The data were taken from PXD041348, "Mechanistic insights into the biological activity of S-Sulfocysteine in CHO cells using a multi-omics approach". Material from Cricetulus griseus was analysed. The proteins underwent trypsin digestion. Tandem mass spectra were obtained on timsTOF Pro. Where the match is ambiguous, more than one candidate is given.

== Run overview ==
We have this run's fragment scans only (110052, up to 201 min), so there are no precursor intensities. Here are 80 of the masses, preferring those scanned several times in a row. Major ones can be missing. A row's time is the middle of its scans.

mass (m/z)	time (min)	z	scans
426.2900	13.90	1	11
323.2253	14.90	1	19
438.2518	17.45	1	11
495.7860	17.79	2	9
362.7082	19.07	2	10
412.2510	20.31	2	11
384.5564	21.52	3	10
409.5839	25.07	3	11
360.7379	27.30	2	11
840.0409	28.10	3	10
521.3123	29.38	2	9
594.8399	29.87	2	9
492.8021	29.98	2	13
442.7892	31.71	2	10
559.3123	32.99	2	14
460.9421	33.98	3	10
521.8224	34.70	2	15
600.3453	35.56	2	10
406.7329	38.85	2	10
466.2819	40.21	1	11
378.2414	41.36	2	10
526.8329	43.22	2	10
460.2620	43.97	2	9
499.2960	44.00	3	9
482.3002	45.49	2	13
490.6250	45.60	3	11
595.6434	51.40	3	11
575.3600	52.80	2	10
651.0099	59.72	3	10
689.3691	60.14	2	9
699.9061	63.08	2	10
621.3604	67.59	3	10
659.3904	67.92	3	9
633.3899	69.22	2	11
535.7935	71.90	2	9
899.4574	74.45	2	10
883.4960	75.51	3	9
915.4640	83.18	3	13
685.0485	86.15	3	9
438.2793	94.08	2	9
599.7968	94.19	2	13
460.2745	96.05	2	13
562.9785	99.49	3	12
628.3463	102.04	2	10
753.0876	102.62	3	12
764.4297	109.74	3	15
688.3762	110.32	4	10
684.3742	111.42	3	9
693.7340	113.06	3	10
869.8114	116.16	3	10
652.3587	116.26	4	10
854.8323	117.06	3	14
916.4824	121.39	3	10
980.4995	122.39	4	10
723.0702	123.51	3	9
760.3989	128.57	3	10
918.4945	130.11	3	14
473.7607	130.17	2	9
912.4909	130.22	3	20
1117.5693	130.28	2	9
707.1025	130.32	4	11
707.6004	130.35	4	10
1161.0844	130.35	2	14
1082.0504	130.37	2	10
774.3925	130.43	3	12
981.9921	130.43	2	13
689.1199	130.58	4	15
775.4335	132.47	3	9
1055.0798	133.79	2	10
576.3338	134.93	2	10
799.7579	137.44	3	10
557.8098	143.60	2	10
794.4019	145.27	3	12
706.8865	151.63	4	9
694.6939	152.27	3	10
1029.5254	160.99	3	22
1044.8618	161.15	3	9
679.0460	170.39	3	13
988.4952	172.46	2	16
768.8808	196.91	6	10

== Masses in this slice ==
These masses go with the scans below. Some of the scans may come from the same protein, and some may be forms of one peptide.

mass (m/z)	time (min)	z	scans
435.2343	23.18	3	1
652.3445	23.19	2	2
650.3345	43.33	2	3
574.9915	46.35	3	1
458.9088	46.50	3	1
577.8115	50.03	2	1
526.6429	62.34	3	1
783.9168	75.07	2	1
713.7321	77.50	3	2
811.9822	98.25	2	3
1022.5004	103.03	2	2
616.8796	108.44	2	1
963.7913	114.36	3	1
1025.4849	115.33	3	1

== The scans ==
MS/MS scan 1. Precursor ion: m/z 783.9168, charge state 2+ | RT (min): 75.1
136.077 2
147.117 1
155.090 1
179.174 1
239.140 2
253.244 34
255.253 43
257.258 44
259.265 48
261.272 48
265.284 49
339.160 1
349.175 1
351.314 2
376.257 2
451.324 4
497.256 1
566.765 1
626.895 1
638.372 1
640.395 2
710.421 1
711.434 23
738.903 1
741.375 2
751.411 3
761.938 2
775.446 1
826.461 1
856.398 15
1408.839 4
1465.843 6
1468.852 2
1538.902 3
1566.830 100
Leading candidate: [+304.2071]-ASYDDPYK[+304.2071] (fairly confident)
Protein: RNA-binding protein 14 (LOC100757535, A0A061I8L8)
Ions assigned: 136.077 (immonium Y), 376.257 (b1), 451.324 (y1), 711.434 (y3), 741.375 (b4), 826.461 (y4), 856.398 (b5), 1566.830 (prec)

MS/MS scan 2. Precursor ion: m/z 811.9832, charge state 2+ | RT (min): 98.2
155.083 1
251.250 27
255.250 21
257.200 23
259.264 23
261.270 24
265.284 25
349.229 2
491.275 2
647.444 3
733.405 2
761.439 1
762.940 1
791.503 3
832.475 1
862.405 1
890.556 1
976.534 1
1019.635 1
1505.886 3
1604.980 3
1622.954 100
Leading candidate: none found

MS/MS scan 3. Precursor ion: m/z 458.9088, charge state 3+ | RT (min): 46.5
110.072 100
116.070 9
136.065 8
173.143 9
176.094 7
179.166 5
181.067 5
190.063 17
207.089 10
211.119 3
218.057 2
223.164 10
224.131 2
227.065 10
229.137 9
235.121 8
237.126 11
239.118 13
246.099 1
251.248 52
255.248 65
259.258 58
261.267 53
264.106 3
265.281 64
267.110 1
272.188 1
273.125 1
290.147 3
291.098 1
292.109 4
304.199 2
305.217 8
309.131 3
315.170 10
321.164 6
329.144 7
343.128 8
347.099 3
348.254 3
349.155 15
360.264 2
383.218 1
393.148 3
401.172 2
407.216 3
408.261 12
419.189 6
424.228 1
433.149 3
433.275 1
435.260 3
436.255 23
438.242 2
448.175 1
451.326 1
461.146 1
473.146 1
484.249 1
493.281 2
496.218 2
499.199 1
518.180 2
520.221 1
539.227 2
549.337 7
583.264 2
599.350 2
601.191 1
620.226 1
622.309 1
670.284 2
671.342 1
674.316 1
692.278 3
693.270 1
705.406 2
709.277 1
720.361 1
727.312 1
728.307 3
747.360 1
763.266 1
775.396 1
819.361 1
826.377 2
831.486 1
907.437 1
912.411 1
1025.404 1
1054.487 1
Leading candidate: [+304.2071]-MIVGNHEDR (confident)
Protein: Glycerol-3-phosphate acyltransferase 4 (Gpat4, G3HHI4)
Ions assigned: 110.072 (immonium H), 290.147 (y2), 305.217 (intact tag), 309.131 (internal GNH), 401.172 (y3-H2O), 408.261 (a1), 419.189 (y3), 436.255 (b1), 539.227 (y4-NH3), 549.337 (b2), 670.284 (y5), 727.312 (y6), 826.377 (y7)

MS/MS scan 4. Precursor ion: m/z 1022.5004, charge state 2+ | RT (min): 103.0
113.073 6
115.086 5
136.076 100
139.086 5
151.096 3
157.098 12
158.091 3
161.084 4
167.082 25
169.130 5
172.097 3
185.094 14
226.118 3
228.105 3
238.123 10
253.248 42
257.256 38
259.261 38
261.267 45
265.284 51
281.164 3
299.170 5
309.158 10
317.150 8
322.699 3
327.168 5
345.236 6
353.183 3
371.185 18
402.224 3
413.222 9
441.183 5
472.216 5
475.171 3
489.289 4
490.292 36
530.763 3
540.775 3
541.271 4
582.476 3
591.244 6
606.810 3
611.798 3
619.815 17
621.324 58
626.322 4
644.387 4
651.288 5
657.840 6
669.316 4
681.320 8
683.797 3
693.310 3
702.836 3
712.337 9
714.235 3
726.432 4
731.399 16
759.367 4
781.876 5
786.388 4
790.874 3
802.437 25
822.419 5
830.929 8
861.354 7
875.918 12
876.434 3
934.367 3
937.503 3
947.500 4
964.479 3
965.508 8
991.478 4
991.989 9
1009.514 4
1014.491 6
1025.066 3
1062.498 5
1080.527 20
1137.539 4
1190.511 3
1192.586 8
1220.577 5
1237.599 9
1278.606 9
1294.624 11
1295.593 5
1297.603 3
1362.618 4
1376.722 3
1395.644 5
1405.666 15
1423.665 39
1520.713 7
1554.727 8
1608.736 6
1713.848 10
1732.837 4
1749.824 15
Leading candidate: [+304.2071]-GQPGSAYDGTGQPSAAYL (confident)
Protein: RNA-binding protein 14 (LOC100757535, A0A061I8L8)
Ions assigned: 136.076 (immonium Y), 327.168 (internal PSAA), 490.292 (b2), 591.244 (internal PGSAYD), 621.324 (y6), 731.399 (b5), 802.437 (b6), 937.503 (a7), 947.500 (b7-H2O), 964.479 (y10), 965.508 (b7), 1062.498 (b8-H2O), 1080.527 (b8), 1137.539 (b9), 1220.577 (b10-H2O), 1278.606 (b11-NH3), 1295.593 (b11), 1405.666 (b12-H2O), 1423.665 (b12), 1520.713 (b13), 1554.727 (y16), 1732.837 (b16-NH3), 1749.824 (b16)

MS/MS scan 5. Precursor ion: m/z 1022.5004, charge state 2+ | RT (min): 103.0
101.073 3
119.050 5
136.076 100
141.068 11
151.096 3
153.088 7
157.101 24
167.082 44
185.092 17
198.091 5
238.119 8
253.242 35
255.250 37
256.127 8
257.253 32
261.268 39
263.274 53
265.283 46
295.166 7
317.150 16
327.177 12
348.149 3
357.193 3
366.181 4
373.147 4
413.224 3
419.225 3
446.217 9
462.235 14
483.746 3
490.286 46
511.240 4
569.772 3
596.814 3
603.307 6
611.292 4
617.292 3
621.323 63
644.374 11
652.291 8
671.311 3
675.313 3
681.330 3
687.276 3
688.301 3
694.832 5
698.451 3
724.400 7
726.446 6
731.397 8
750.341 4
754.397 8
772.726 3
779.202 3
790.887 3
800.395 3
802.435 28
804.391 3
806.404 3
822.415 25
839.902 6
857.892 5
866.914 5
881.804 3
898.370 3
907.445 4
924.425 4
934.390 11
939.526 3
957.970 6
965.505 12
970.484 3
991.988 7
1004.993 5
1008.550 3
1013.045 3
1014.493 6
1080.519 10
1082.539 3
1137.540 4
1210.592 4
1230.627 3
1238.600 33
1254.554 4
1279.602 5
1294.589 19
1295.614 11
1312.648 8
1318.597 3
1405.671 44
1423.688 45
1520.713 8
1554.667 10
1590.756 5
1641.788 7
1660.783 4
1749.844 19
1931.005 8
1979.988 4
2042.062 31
The same precursor as scan 4 and at about the same time. Recurring here: that scan's b7, b8, b9, b11, b12, b13, b16 and y6.
Leading candidate: [+304.2071]-GQPGSAYDGTGQPSAAYL (confident)
Protein: RNA-binding protein 14 (LOC100757535, A0A061I8L8)
Ions assigned: 136.076 (immonium Y), 238.119 (internal PSA-H2O), 256.127 (internal PSA), 295.166 (y2), 419.225 (y4-H2O), 490.286 (b2), 603.307 (y6-H2O), 621.323 (y6), 644.374 (b4), 731.397 (b5), 802.435 (b6), 806.404 (y8), 907.445 (y9), 965.505 (b7), 1080.519 (b8), 1137.540 (b9), 1210.592 (a10), 1238.600 (b10), 1295.614 (b11), 1405.671 (b12-H2O), 1423.688 (b12), 1520.713 (b13), 1590.756 (b14-NH3), 1660.783 (b15-H2O), 1749.844 (b16)

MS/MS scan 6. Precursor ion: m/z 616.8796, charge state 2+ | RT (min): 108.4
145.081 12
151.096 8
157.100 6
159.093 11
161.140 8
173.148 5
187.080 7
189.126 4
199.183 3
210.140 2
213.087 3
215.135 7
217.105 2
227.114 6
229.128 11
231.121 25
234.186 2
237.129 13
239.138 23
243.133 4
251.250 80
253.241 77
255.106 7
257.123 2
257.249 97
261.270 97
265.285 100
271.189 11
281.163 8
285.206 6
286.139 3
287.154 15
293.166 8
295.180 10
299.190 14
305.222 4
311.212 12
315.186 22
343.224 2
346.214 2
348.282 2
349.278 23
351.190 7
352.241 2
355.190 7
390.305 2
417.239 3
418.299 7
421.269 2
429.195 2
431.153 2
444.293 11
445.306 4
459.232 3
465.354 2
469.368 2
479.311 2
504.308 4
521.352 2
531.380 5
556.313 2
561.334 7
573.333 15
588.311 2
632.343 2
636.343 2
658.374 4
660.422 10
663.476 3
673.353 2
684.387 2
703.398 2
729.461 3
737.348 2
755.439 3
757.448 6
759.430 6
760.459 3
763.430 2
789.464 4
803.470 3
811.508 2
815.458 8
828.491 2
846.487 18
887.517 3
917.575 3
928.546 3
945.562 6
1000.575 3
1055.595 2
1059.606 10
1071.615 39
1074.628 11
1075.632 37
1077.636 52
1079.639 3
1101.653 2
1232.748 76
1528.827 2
Leading candidate: [+304.2071]-LLEEGVLR (fairly confident)
Protein: Pyridoxal-dependent decarboxylase domain-containing protein 1 (H671_1g2072, A0A061IPF9)
Ions assigned: 390.305 (a1), 418.299 (b1), 444.293 (y4), 531.380 (b2), 573.333 (y5), 660.422 (b3), 789.464 (b4), 815.458 (y7), 846.487 (b5), 945.562 (b6), 1232.748 (prec)

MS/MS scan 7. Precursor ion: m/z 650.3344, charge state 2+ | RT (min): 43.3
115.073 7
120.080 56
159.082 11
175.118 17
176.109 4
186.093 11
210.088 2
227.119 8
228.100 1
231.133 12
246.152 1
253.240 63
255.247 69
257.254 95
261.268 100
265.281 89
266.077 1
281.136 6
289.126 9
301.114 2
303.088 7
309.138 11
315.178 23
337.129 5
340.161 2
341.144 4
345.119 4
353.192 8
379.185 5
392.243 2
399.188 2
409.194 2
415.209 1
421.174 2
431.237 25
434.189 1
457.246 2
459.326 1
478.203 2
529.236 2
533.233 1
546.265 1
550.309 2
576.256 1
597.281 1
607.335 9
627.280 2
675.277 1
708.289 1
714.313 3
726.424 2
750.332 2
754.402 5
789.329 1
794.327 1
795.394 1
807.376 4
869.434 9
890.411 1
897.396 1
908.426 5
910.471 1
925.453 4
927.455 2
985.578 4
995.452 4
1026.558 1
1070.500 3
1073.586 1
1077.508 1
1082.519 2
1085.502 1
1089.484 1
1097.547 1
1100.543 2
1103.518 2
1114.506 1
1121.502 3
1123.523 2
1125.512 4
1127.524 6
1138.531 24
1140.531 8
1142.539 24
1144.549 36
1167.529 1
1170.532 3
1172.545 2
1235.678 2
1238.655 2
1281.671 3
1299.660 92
Leading candidate: [+304.2071]-STGGFDGQAR (fairly confident)
Protein: RNA-binding protein 14 (LOC100757535, A0A061I8L8)
Ions assigned: 120.080 (immonium F), 175.118 (y1), 246.152 (y2), 392.243 (b1), 431.237 (y4), 529.236 (y5-NH3), 546.265 (y5), 550.309 (b3), 607.335 (b4), 754.402 (b5), 807.376 (y8), 869.434 (b6), 890.411 (y9-H2O), 908.426 (y9), 1299.660 (prec)

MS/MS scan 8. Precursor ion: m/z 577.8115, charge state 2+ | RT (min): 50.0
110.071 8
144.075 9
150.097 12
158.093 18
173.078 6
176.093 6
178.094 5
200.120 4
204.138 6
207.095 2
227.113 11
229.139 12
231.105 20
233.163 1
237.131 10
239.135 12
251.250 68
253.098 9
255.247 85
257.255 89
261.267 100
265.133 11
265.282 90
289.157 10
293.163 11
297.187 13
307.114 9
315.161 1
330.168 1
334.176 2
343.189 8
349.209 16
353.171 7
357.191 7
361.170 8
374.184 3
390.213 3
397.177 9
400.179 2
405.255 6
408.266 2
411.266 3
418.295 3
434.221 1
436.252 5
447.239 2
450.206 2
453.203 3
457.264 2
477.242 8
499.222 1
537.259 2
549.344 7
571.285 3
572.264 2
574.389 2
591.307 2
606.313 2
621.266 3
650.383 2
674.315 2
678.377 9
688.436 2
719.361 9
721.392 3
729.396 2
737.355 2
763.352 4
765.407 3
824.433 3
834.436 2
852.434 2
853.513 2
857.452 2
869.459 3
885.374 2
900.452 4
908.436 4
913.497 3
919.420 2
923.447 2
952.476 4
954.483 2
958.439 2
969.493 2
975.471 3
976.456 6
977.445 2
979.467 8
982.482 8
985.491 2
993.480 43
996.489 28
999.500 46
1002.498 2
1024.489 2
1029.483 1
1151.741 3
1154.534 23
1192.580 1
Leading candidate: [+304.2071]-MLESSQR (fairly confident)
Protein: Pyridoxal-dependent decarboxylase domain-containing protein 1 (H671_1g2072, A0A061IPF9)
Ions assigned: 158.093 (y1-NH3), 390.213 (y3), 408.266 (a1), 436.252 (b1), 477.242 (y4), 549.344 (b2), 650.383 (a3), 678.377 (b3), 719.361 (y6), 765.407 (b4), 834.436 (b5-H2O), 852.434 (b5)

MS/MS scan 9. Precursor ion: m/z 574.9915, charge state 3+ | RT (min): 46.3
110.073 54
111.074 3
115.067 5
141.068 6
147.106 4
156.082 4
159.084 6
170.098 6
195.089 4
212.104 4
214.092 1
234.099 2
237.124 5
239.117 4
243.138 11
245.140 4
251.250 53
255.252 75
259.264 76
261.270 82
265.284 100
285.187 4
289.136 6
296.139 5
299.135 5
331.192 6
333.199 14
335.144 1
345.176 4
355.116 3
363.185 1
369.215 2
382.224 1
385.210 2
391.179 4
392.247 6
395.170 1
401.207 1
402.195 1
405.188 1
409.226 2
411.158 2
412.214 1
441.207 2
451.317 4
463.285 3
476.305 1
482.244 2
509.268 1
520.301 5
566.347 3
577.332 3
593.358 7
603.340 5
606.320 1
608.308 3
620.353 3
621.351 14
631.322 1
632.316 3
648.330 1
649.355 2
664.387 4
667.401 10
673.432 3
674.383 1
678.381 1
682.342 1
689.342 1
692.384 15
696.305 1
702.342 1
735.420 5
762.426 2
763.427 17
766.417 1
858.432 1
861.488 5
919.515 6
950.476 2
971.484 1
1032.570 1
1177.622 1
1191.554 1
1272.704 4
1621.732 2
Leading candidate: [+304.2071]-SAGTAAVGHTDK[+304.2071] (confident)
Protein: Pyridoxal-dependent decarboxylase domain-containing protein 1 (H671_1g2072, A0A061IPF9)
Ions assigned: 110.073 (immonium H), 392.247 (b1), 451.317 (y1), 463.285 (b2), 520.301 (b3), 566.347 (y2), 593.358 (a4), 603.340 (b4-H2O), 621.351 (b4), 667.401 (y3), 674.383 (b5-H2O), 692.384 (b5), 763.427 (b6), 861.488 (y5), 919.515 (b8)

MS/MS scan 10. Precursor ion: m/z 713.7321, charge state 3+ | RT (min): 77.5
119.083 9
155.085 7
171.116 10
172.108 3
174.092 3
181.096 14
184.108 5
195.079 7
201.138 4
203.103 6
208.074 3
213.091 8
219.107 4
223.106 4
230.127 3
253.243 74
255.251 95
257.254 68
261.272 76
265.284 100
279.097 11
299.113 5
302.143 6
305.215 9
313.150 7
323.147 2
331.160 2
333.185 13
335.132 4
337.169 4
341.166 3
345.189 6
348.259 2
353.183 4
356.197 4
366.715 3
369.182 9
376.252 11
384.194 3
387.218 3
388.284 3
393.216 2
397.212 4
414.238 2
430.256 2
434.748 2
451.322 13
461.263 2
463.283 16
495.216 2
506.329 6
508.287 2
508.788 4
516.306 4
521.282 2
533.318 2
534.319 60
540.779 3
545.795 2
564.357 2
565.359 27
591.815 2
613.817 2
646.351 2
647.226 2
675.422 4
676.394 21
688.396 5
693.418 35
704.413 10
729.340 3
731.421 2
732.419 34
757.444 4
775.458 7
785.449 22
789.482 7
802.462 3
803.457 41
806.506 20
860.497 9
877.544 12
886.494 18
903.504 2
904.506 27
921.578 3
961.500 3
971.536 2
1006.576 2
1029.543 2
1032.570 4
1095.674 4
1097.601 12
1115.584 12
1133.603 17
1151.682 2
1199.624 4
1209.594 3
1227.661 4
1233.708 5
Leading candidate: [+304.2071]-ASAPTATQTEALQNK[+304.2071] (confident)
Protein: Pyridoxal-dependent decarboxylase domain-containing protein 1 (H671_1g2072, A0A061IPF9)
Ions assigned: 305.215 (intact tag), 313.150 (internal TQT-H2O), 331.160 (internal TQT), 348.259 (a1), 376.252 (b1), 451.322 (y1), 463.283 (b2), 506.329 (a3), 516.306 (b3-H2O), 534.319 (b3), 565.359 (y2), 676.394 (y3-NH3), 693.418 (y3), 732.419 (b5), 775.458 (a6), 785.449 (b6-H2O), 789.482 (y4-NH3), 803.457 (b6), 806.506 (y4), 877.544 (y5), 886.494 (b7-H2O), 904.506 (b7), 1006.576 (y6), 1032.570 (b8), 1115.584 (b9-H2O), 1133.603 (b9)

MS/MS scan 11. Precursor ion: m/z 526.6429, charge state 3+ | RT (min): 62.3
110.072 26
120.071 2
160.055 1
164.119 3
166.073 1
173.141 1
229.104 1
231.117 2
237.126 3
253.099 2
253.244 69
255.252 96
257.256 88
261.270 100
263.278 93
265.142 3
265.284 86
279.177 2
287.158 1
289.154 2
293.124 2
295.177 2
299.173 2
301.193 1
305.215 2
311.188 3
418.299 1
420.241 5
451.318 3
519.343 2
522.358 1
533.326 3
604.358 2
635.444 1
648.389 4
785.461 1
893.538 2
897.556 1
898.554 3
Leading candidate: [+304.2071]-LTEHVQDK[+304.2071] (fairly confident)
Protein: Glycerol-3-phosphate acyltransferase 4 (Gpat4, G3HHI4)
Ions assigned: 110.072 (immonium H), 305.215 (intact tag), 418.299 (b1), 451.318 (y1), 519.343 (b2), 648.389 (b3), 785.461 (b4)

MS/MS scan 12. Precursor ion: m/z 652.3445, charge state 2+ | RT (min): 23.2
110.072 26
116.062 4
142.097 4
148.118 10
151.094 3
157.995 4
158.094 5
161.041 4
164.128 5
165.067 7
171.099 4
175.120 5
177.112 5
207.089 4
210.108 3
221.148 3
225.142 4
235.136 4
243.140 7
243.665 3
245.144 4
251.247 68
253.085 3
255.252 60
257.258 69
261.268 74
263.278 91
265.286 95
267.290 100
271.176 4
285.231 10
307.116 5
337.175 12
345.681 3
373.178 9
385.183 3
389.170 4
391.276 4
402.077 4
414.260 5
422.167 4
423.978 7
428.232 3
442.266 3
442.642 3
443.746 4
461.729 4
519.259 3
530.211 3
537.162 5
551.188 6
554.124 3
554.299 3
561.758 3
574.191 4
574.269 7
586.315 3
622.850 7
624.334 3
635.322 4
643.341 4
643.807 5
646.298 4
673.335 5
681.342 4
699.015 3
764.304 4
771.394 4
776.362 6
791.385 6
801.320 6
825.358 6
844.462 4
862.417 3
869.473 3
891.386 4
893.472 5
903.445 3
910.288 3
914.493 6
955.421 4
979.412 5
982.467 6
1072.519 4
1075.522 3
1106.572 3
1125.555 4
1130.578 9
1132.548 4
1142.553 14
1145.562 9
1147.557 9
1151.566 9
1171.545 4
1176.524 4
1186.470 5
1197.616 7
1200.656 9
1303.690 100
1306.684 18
Leading candidate: [+304.2071]-HAC[+57.0215]QLSQR (fairly confident)
Protein: Pyridoxal-dependent decarboxylase domain-containing protein 1 (H671_1g2072, A0A061IPF9)
Ions assigned: 110.072 (immonium H), 158.094 (y1-NH3), 175.120 (y1), 373.178 (y3-NH3), 442.266 (b1), 643.341 (prec-H2O(2+)), 673.335 (b3), 791.385 (y6), 862.417 (y7), 914.493 (b5), 1303.690 (prec)

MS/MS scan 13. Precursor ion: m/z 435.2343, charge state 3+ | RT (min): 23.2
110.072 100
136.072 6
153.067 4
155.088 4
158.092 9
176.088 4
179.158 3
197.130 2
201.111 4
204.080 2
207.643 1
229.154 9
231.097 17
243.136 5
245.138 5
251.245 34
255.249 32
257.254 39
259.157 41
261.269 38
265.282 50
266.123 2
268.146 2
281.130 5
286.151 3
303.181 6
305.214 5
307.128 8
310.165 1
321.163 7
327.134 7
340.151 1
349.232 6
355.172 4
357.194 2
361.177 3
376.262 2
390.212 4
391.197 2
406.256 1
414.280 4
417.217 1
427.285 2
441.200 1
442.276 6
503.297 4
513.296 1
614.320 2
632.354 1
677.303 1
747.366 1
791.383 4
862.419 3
The same neutral mass as scan 12, at another charge and at about the same time. The peaks in common include scan 12's b1, y6 and y7.
Leading candidate: [+304.2071]-HAC[+57.0215]QLSQR (confident)
Protein: Pyridoxal-dependent decarboxylase domain-containing protein 1 (H671_1g2072, A0A061IPF9)
Ions assigned: 110.072 (immonium H), 158.092 (y1-NH3), 286.151 (y2-NH3), 303.181 (y2), 305.214 (intact tag), 390.212 (y3), 414.280 (a1), 442.276 (b1), 503.297 (y4), 614.320 (y5-NH3), 791.383 (y6), 862.419 (y7)

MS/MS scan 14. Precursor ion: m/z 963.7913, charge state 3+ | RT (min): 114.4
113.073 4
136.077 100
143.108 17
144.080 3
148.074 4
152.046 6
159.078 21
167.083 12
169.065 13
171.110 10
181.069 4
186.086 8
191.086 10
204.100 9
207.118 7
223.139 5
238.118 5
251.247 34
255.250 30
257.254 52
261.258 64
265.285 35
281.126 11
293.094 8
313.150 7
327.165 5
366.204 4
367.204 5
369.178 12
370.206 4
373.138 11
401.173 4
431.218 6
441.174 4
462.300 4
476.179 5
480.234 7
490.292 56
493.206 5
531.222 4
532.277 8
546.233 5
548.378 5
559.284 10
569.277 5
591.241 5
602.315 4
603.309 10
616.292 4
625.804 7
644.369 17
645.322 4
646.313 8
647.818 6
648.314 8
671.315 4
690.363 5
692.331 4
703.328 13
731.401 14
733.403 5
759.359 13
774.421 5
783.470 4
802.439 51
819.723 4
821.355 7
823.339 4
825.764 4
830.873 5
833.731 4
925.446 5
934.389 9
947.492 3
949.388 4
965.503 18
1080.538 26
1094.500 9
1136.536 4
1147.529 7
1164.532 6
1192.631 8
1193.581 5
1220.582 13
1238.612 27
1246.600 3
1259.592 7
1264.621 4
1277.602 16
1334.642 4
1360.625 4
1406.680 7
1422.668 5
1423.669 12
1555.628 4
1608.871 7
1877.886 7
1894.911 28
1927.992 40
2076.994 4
Relative to scan 4, this peptide measures about 845.37 Da heavier. The peaks in common include that scan's b2, b5, b6, b7, b8 and b12.
Leading candidate: [+304.2071]-GQPGSAYDGTGQPSAAYLSMSQGAVAN (fairly confident)
Protein: RNA-binding protein 14 (LOC100757535, A0A061I8L8)
Ions assigned: 136.077 (immonium Y), 186.086 (y2-H2O), 204.100 (y2), 313.150 (internal QPS), 327.165 (internal PSAA), 431.218 (y5), 462.300 (a2), 490.292 (b2), 559.284 (y6), 591.241 (internal PGSAYD), 644.369 (b4), 646.313 (y7), 731.401 (b5), 759.359 (y8-H2O), 802.439 (b6), 947.492 (b7-H2O), 965.503 (b7), 1080.538 (b8), 1193.581 (y12-H2O), 1220.582 (b10-H2O), 1238.612 (b10), 1264.621 (y13-H2O), 1277.602 (b11-H2O), 1423.669 (b12), 1894.911 (b17-H2O)

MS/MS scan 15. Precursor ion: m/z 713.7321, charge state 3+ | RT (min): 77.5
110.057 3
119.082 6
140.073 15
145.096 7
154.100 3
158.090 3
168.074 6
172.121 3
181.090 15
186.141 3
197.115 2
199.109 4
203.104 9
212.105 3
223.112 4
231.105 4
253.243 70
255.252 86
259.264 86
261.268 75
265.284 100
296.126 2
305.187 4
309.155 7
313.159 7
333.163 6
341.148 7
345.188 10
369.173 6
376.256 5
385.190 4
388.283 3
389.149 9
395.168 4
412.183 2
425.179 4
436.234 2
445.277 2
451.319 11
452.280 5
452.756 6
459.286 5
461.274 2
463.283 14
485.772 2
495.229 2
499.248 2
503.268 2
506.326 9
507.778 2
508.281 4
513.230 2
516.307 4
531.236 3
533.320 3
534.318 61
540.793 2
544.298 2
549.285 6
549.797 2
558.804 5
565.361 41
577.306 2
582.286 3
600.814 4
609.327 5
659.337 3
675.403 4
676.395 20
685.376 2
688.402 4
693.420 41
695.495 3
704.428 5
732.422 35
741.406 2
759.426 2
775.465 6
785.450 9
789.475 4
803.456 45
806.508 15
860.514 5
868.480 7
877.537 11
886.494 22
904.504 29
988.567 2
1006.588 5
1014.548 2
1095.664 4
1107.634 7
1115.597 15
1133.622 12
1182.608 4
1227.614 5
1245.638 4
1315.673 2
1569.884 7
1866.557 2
Same precursor as scan 10 and at about the same time. Shared peaks include that scan's b7, b9, y1, y2, y3, y4, y5 and y6.
Leading candidate: [+304.2071]-ASAPTATQTEALQNK[+304.2071] (confident)
Protein: Pyridoxal-dependent decarboxylase domain-containing protein 1 (H671_1g2072, A0A061IPF9)
Ions assigned: 376.256 (b1), 445.277 (b2-H2O), 451.319 (y1), 463.283 (b2), 499.248 (internal PTATQ), 506.326 (a3), 516.307 (b3-H2O), 534.318 (b3), 565.361 (y2), 676.395 (y3-NH3), 693.420 (y3), 704.428 (a5), 732.422 (b5), 775.465 (a6), 785.450 (b6-H2O), 789.475 (y4-NH3), 803.456 (b6), 806.508 (y4), 860.514 (y5-NH3), 877.537 (y5), 886.494 (b7-H2O), 904.504 (b7), 988.567 (y6-H2O), 1006.588 (y6), 1014.548 (b8-H2O), 1107.634 (y7), 1115.597 (b9-H2O), 1133.622 (b9), 1245.638 (b10-NH3), 1315.673 (b11-H2O)

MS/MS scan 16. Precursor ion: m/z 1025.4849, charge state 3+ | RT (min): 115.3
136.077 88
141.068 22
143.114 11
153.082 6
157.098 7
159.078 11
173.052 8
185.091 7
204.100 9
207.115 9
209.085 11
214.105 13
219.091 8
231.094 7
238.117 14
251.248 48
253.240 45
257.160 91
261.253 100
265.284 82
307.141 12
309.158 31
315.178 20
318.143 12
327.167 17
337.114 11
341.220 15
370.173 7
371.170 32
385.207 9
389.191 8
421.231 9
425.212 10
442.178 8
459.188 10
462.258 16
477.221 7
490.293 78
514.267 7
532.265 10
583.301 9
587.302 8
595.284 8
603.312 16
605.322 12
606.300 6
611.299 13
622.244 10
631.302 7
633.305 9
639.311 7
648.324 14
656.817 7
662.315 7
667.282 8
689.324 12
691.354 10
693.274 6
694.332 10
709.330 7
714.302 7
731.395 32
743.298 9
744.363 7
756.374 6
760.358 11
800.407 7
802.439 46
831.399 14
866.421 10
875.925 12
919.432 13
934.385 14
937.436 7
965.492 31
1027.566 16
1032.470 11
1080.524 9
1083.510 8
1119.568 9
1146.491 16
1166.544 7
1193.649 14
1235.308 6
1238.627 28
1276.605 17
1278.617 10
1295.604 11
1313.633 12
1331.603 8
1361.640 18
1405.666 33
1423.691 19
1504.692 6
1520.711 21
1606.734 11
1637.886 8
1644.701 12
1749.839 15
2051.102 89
Against scan 14, the neutral mass is about 185.08 Da heavier. Recurring here: scan 14's b2, b5, b6, b7, b8, b12 and y2. Shifted by that mass: scan 14's y6 to 744.363 (y8 here), y7 to 831.399 (y9 here).
Leading candidate: [+304.2071]-GQPGSAYDGTGQPSAAYLSMSQGAVANAN (fairly confident)
Protein: RNA-binding protein 14 (LOC100757535, A0A061I8L8)
Ions assigned: 136.077 (immonium Y), 204.100 (y2), 318.143 (y3), 327.167 (internal PSAA), 370.173 (internal QPGS), 371.170 (y4-H2O), 490.293 (b2), 603.312 (internal PSAAYL), 731.395 (b5), 744.363 (y8), 802.439 (b6), 831.399 (y9), 965.492 (b7), 1080.524 (b8), 1278.617 (b11-NH3), 1295.604 (b11), 1405.666 (b12-H2O), 1423.691 (b12), 1520.711 (b13), 1749.839 (b16)

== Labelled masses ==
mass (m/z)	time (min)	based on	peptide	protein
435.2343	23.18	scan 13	[+304.2071]-HAC[+57.0215]QLSQR	Pyridoxal-dependent decarboxylase domain-containing protein 1 (A0A061IPF9)
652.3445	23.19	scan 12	[+304.2071]-HAC[+57.0215]QLSQR	Pyridoxal-dependent decarboxylase domain-containing protein 1 (A0A061IPF9)
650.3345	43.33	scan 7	[+304.2071]-STGGFDGQAR	RNA-binding protein 14 (A0A061I8L8)
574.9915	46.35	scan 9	[+304.2071]-SAGTAAVGHTDK[+304.2071]	Pyridoxal-dependent decarboxylase domain-containing protein 1 (A0A061IPF9)
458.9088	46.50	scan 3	[+304.2071]-MIVGNHEDR	Gpat4
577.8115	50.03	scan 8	[+304.2071]-MLESSQR	Pyridoxal-dependent decarboxylase domain-containing protein 1 (A0A061IPF9)
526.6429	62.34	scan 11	[+304.2071]-LTEHVQDK[+304.2071]	Gpat4
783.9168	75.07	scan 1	[+304.2071]-ASYDDPYK[+304.2071]	RNA-binding protein 14 (A0A061I8L8)
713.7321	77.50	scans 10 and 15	[+304.2071]-ASAPTATQTEALQNK[+304.2071]	Pyridoxal-dependent decarboxylase domain-containing protein 1 (A0A061IPF9)
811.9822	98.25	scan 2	unassigned	-
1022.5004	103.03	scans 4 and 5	[+304.2071]-GQPGSAYDGTGQPSAAYL	RNA-binding protein 14 (A0A061I8L8)
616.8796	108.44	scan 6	[+304.2071]-LLEEGVLR	Pyridoxal-dependent decarboxylase domain-containing protein 1 (A0A061IPF9)
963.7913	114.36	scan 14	[+304.2071]-GQPGSAYDGTGQPSAAYLSMSQGAVAN	RNA-binding protein 14 (A0A061I8L8)
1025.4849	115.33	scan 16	[+304.2071]-GQPGSAYDGTGQPSAAYLSMSQGAVANAN	RNA-binding protein 14 (A0A061I8L8)

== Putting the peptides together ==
- Scans 1, 4, 5, 7, 14 and 16: 5 peptides of RNA-binding protein 14 (LOC100757535, A0A061I8L8). These scans cover residues 194-203, 542-570 and 586-593 of its 669 residues.
- Scans 3 and 11: 2 peptides of Glycerol-3-phosphate acyltransferase 4 (Gpat4, G3HHI4). These scans cover residues 305-312 and 445-453 of its 456 residues.
- Scans 6, 8, 9, 10, 12, 13 and 15: 5 peptides of Pyridoxal-dependent decarboxylase domain-containing protein 1 (H671_1g2072, A0A061IPF9). These scans cover residues 26-32, 241-252, 359-366, 632-639 and 755-769 of its 805 residues.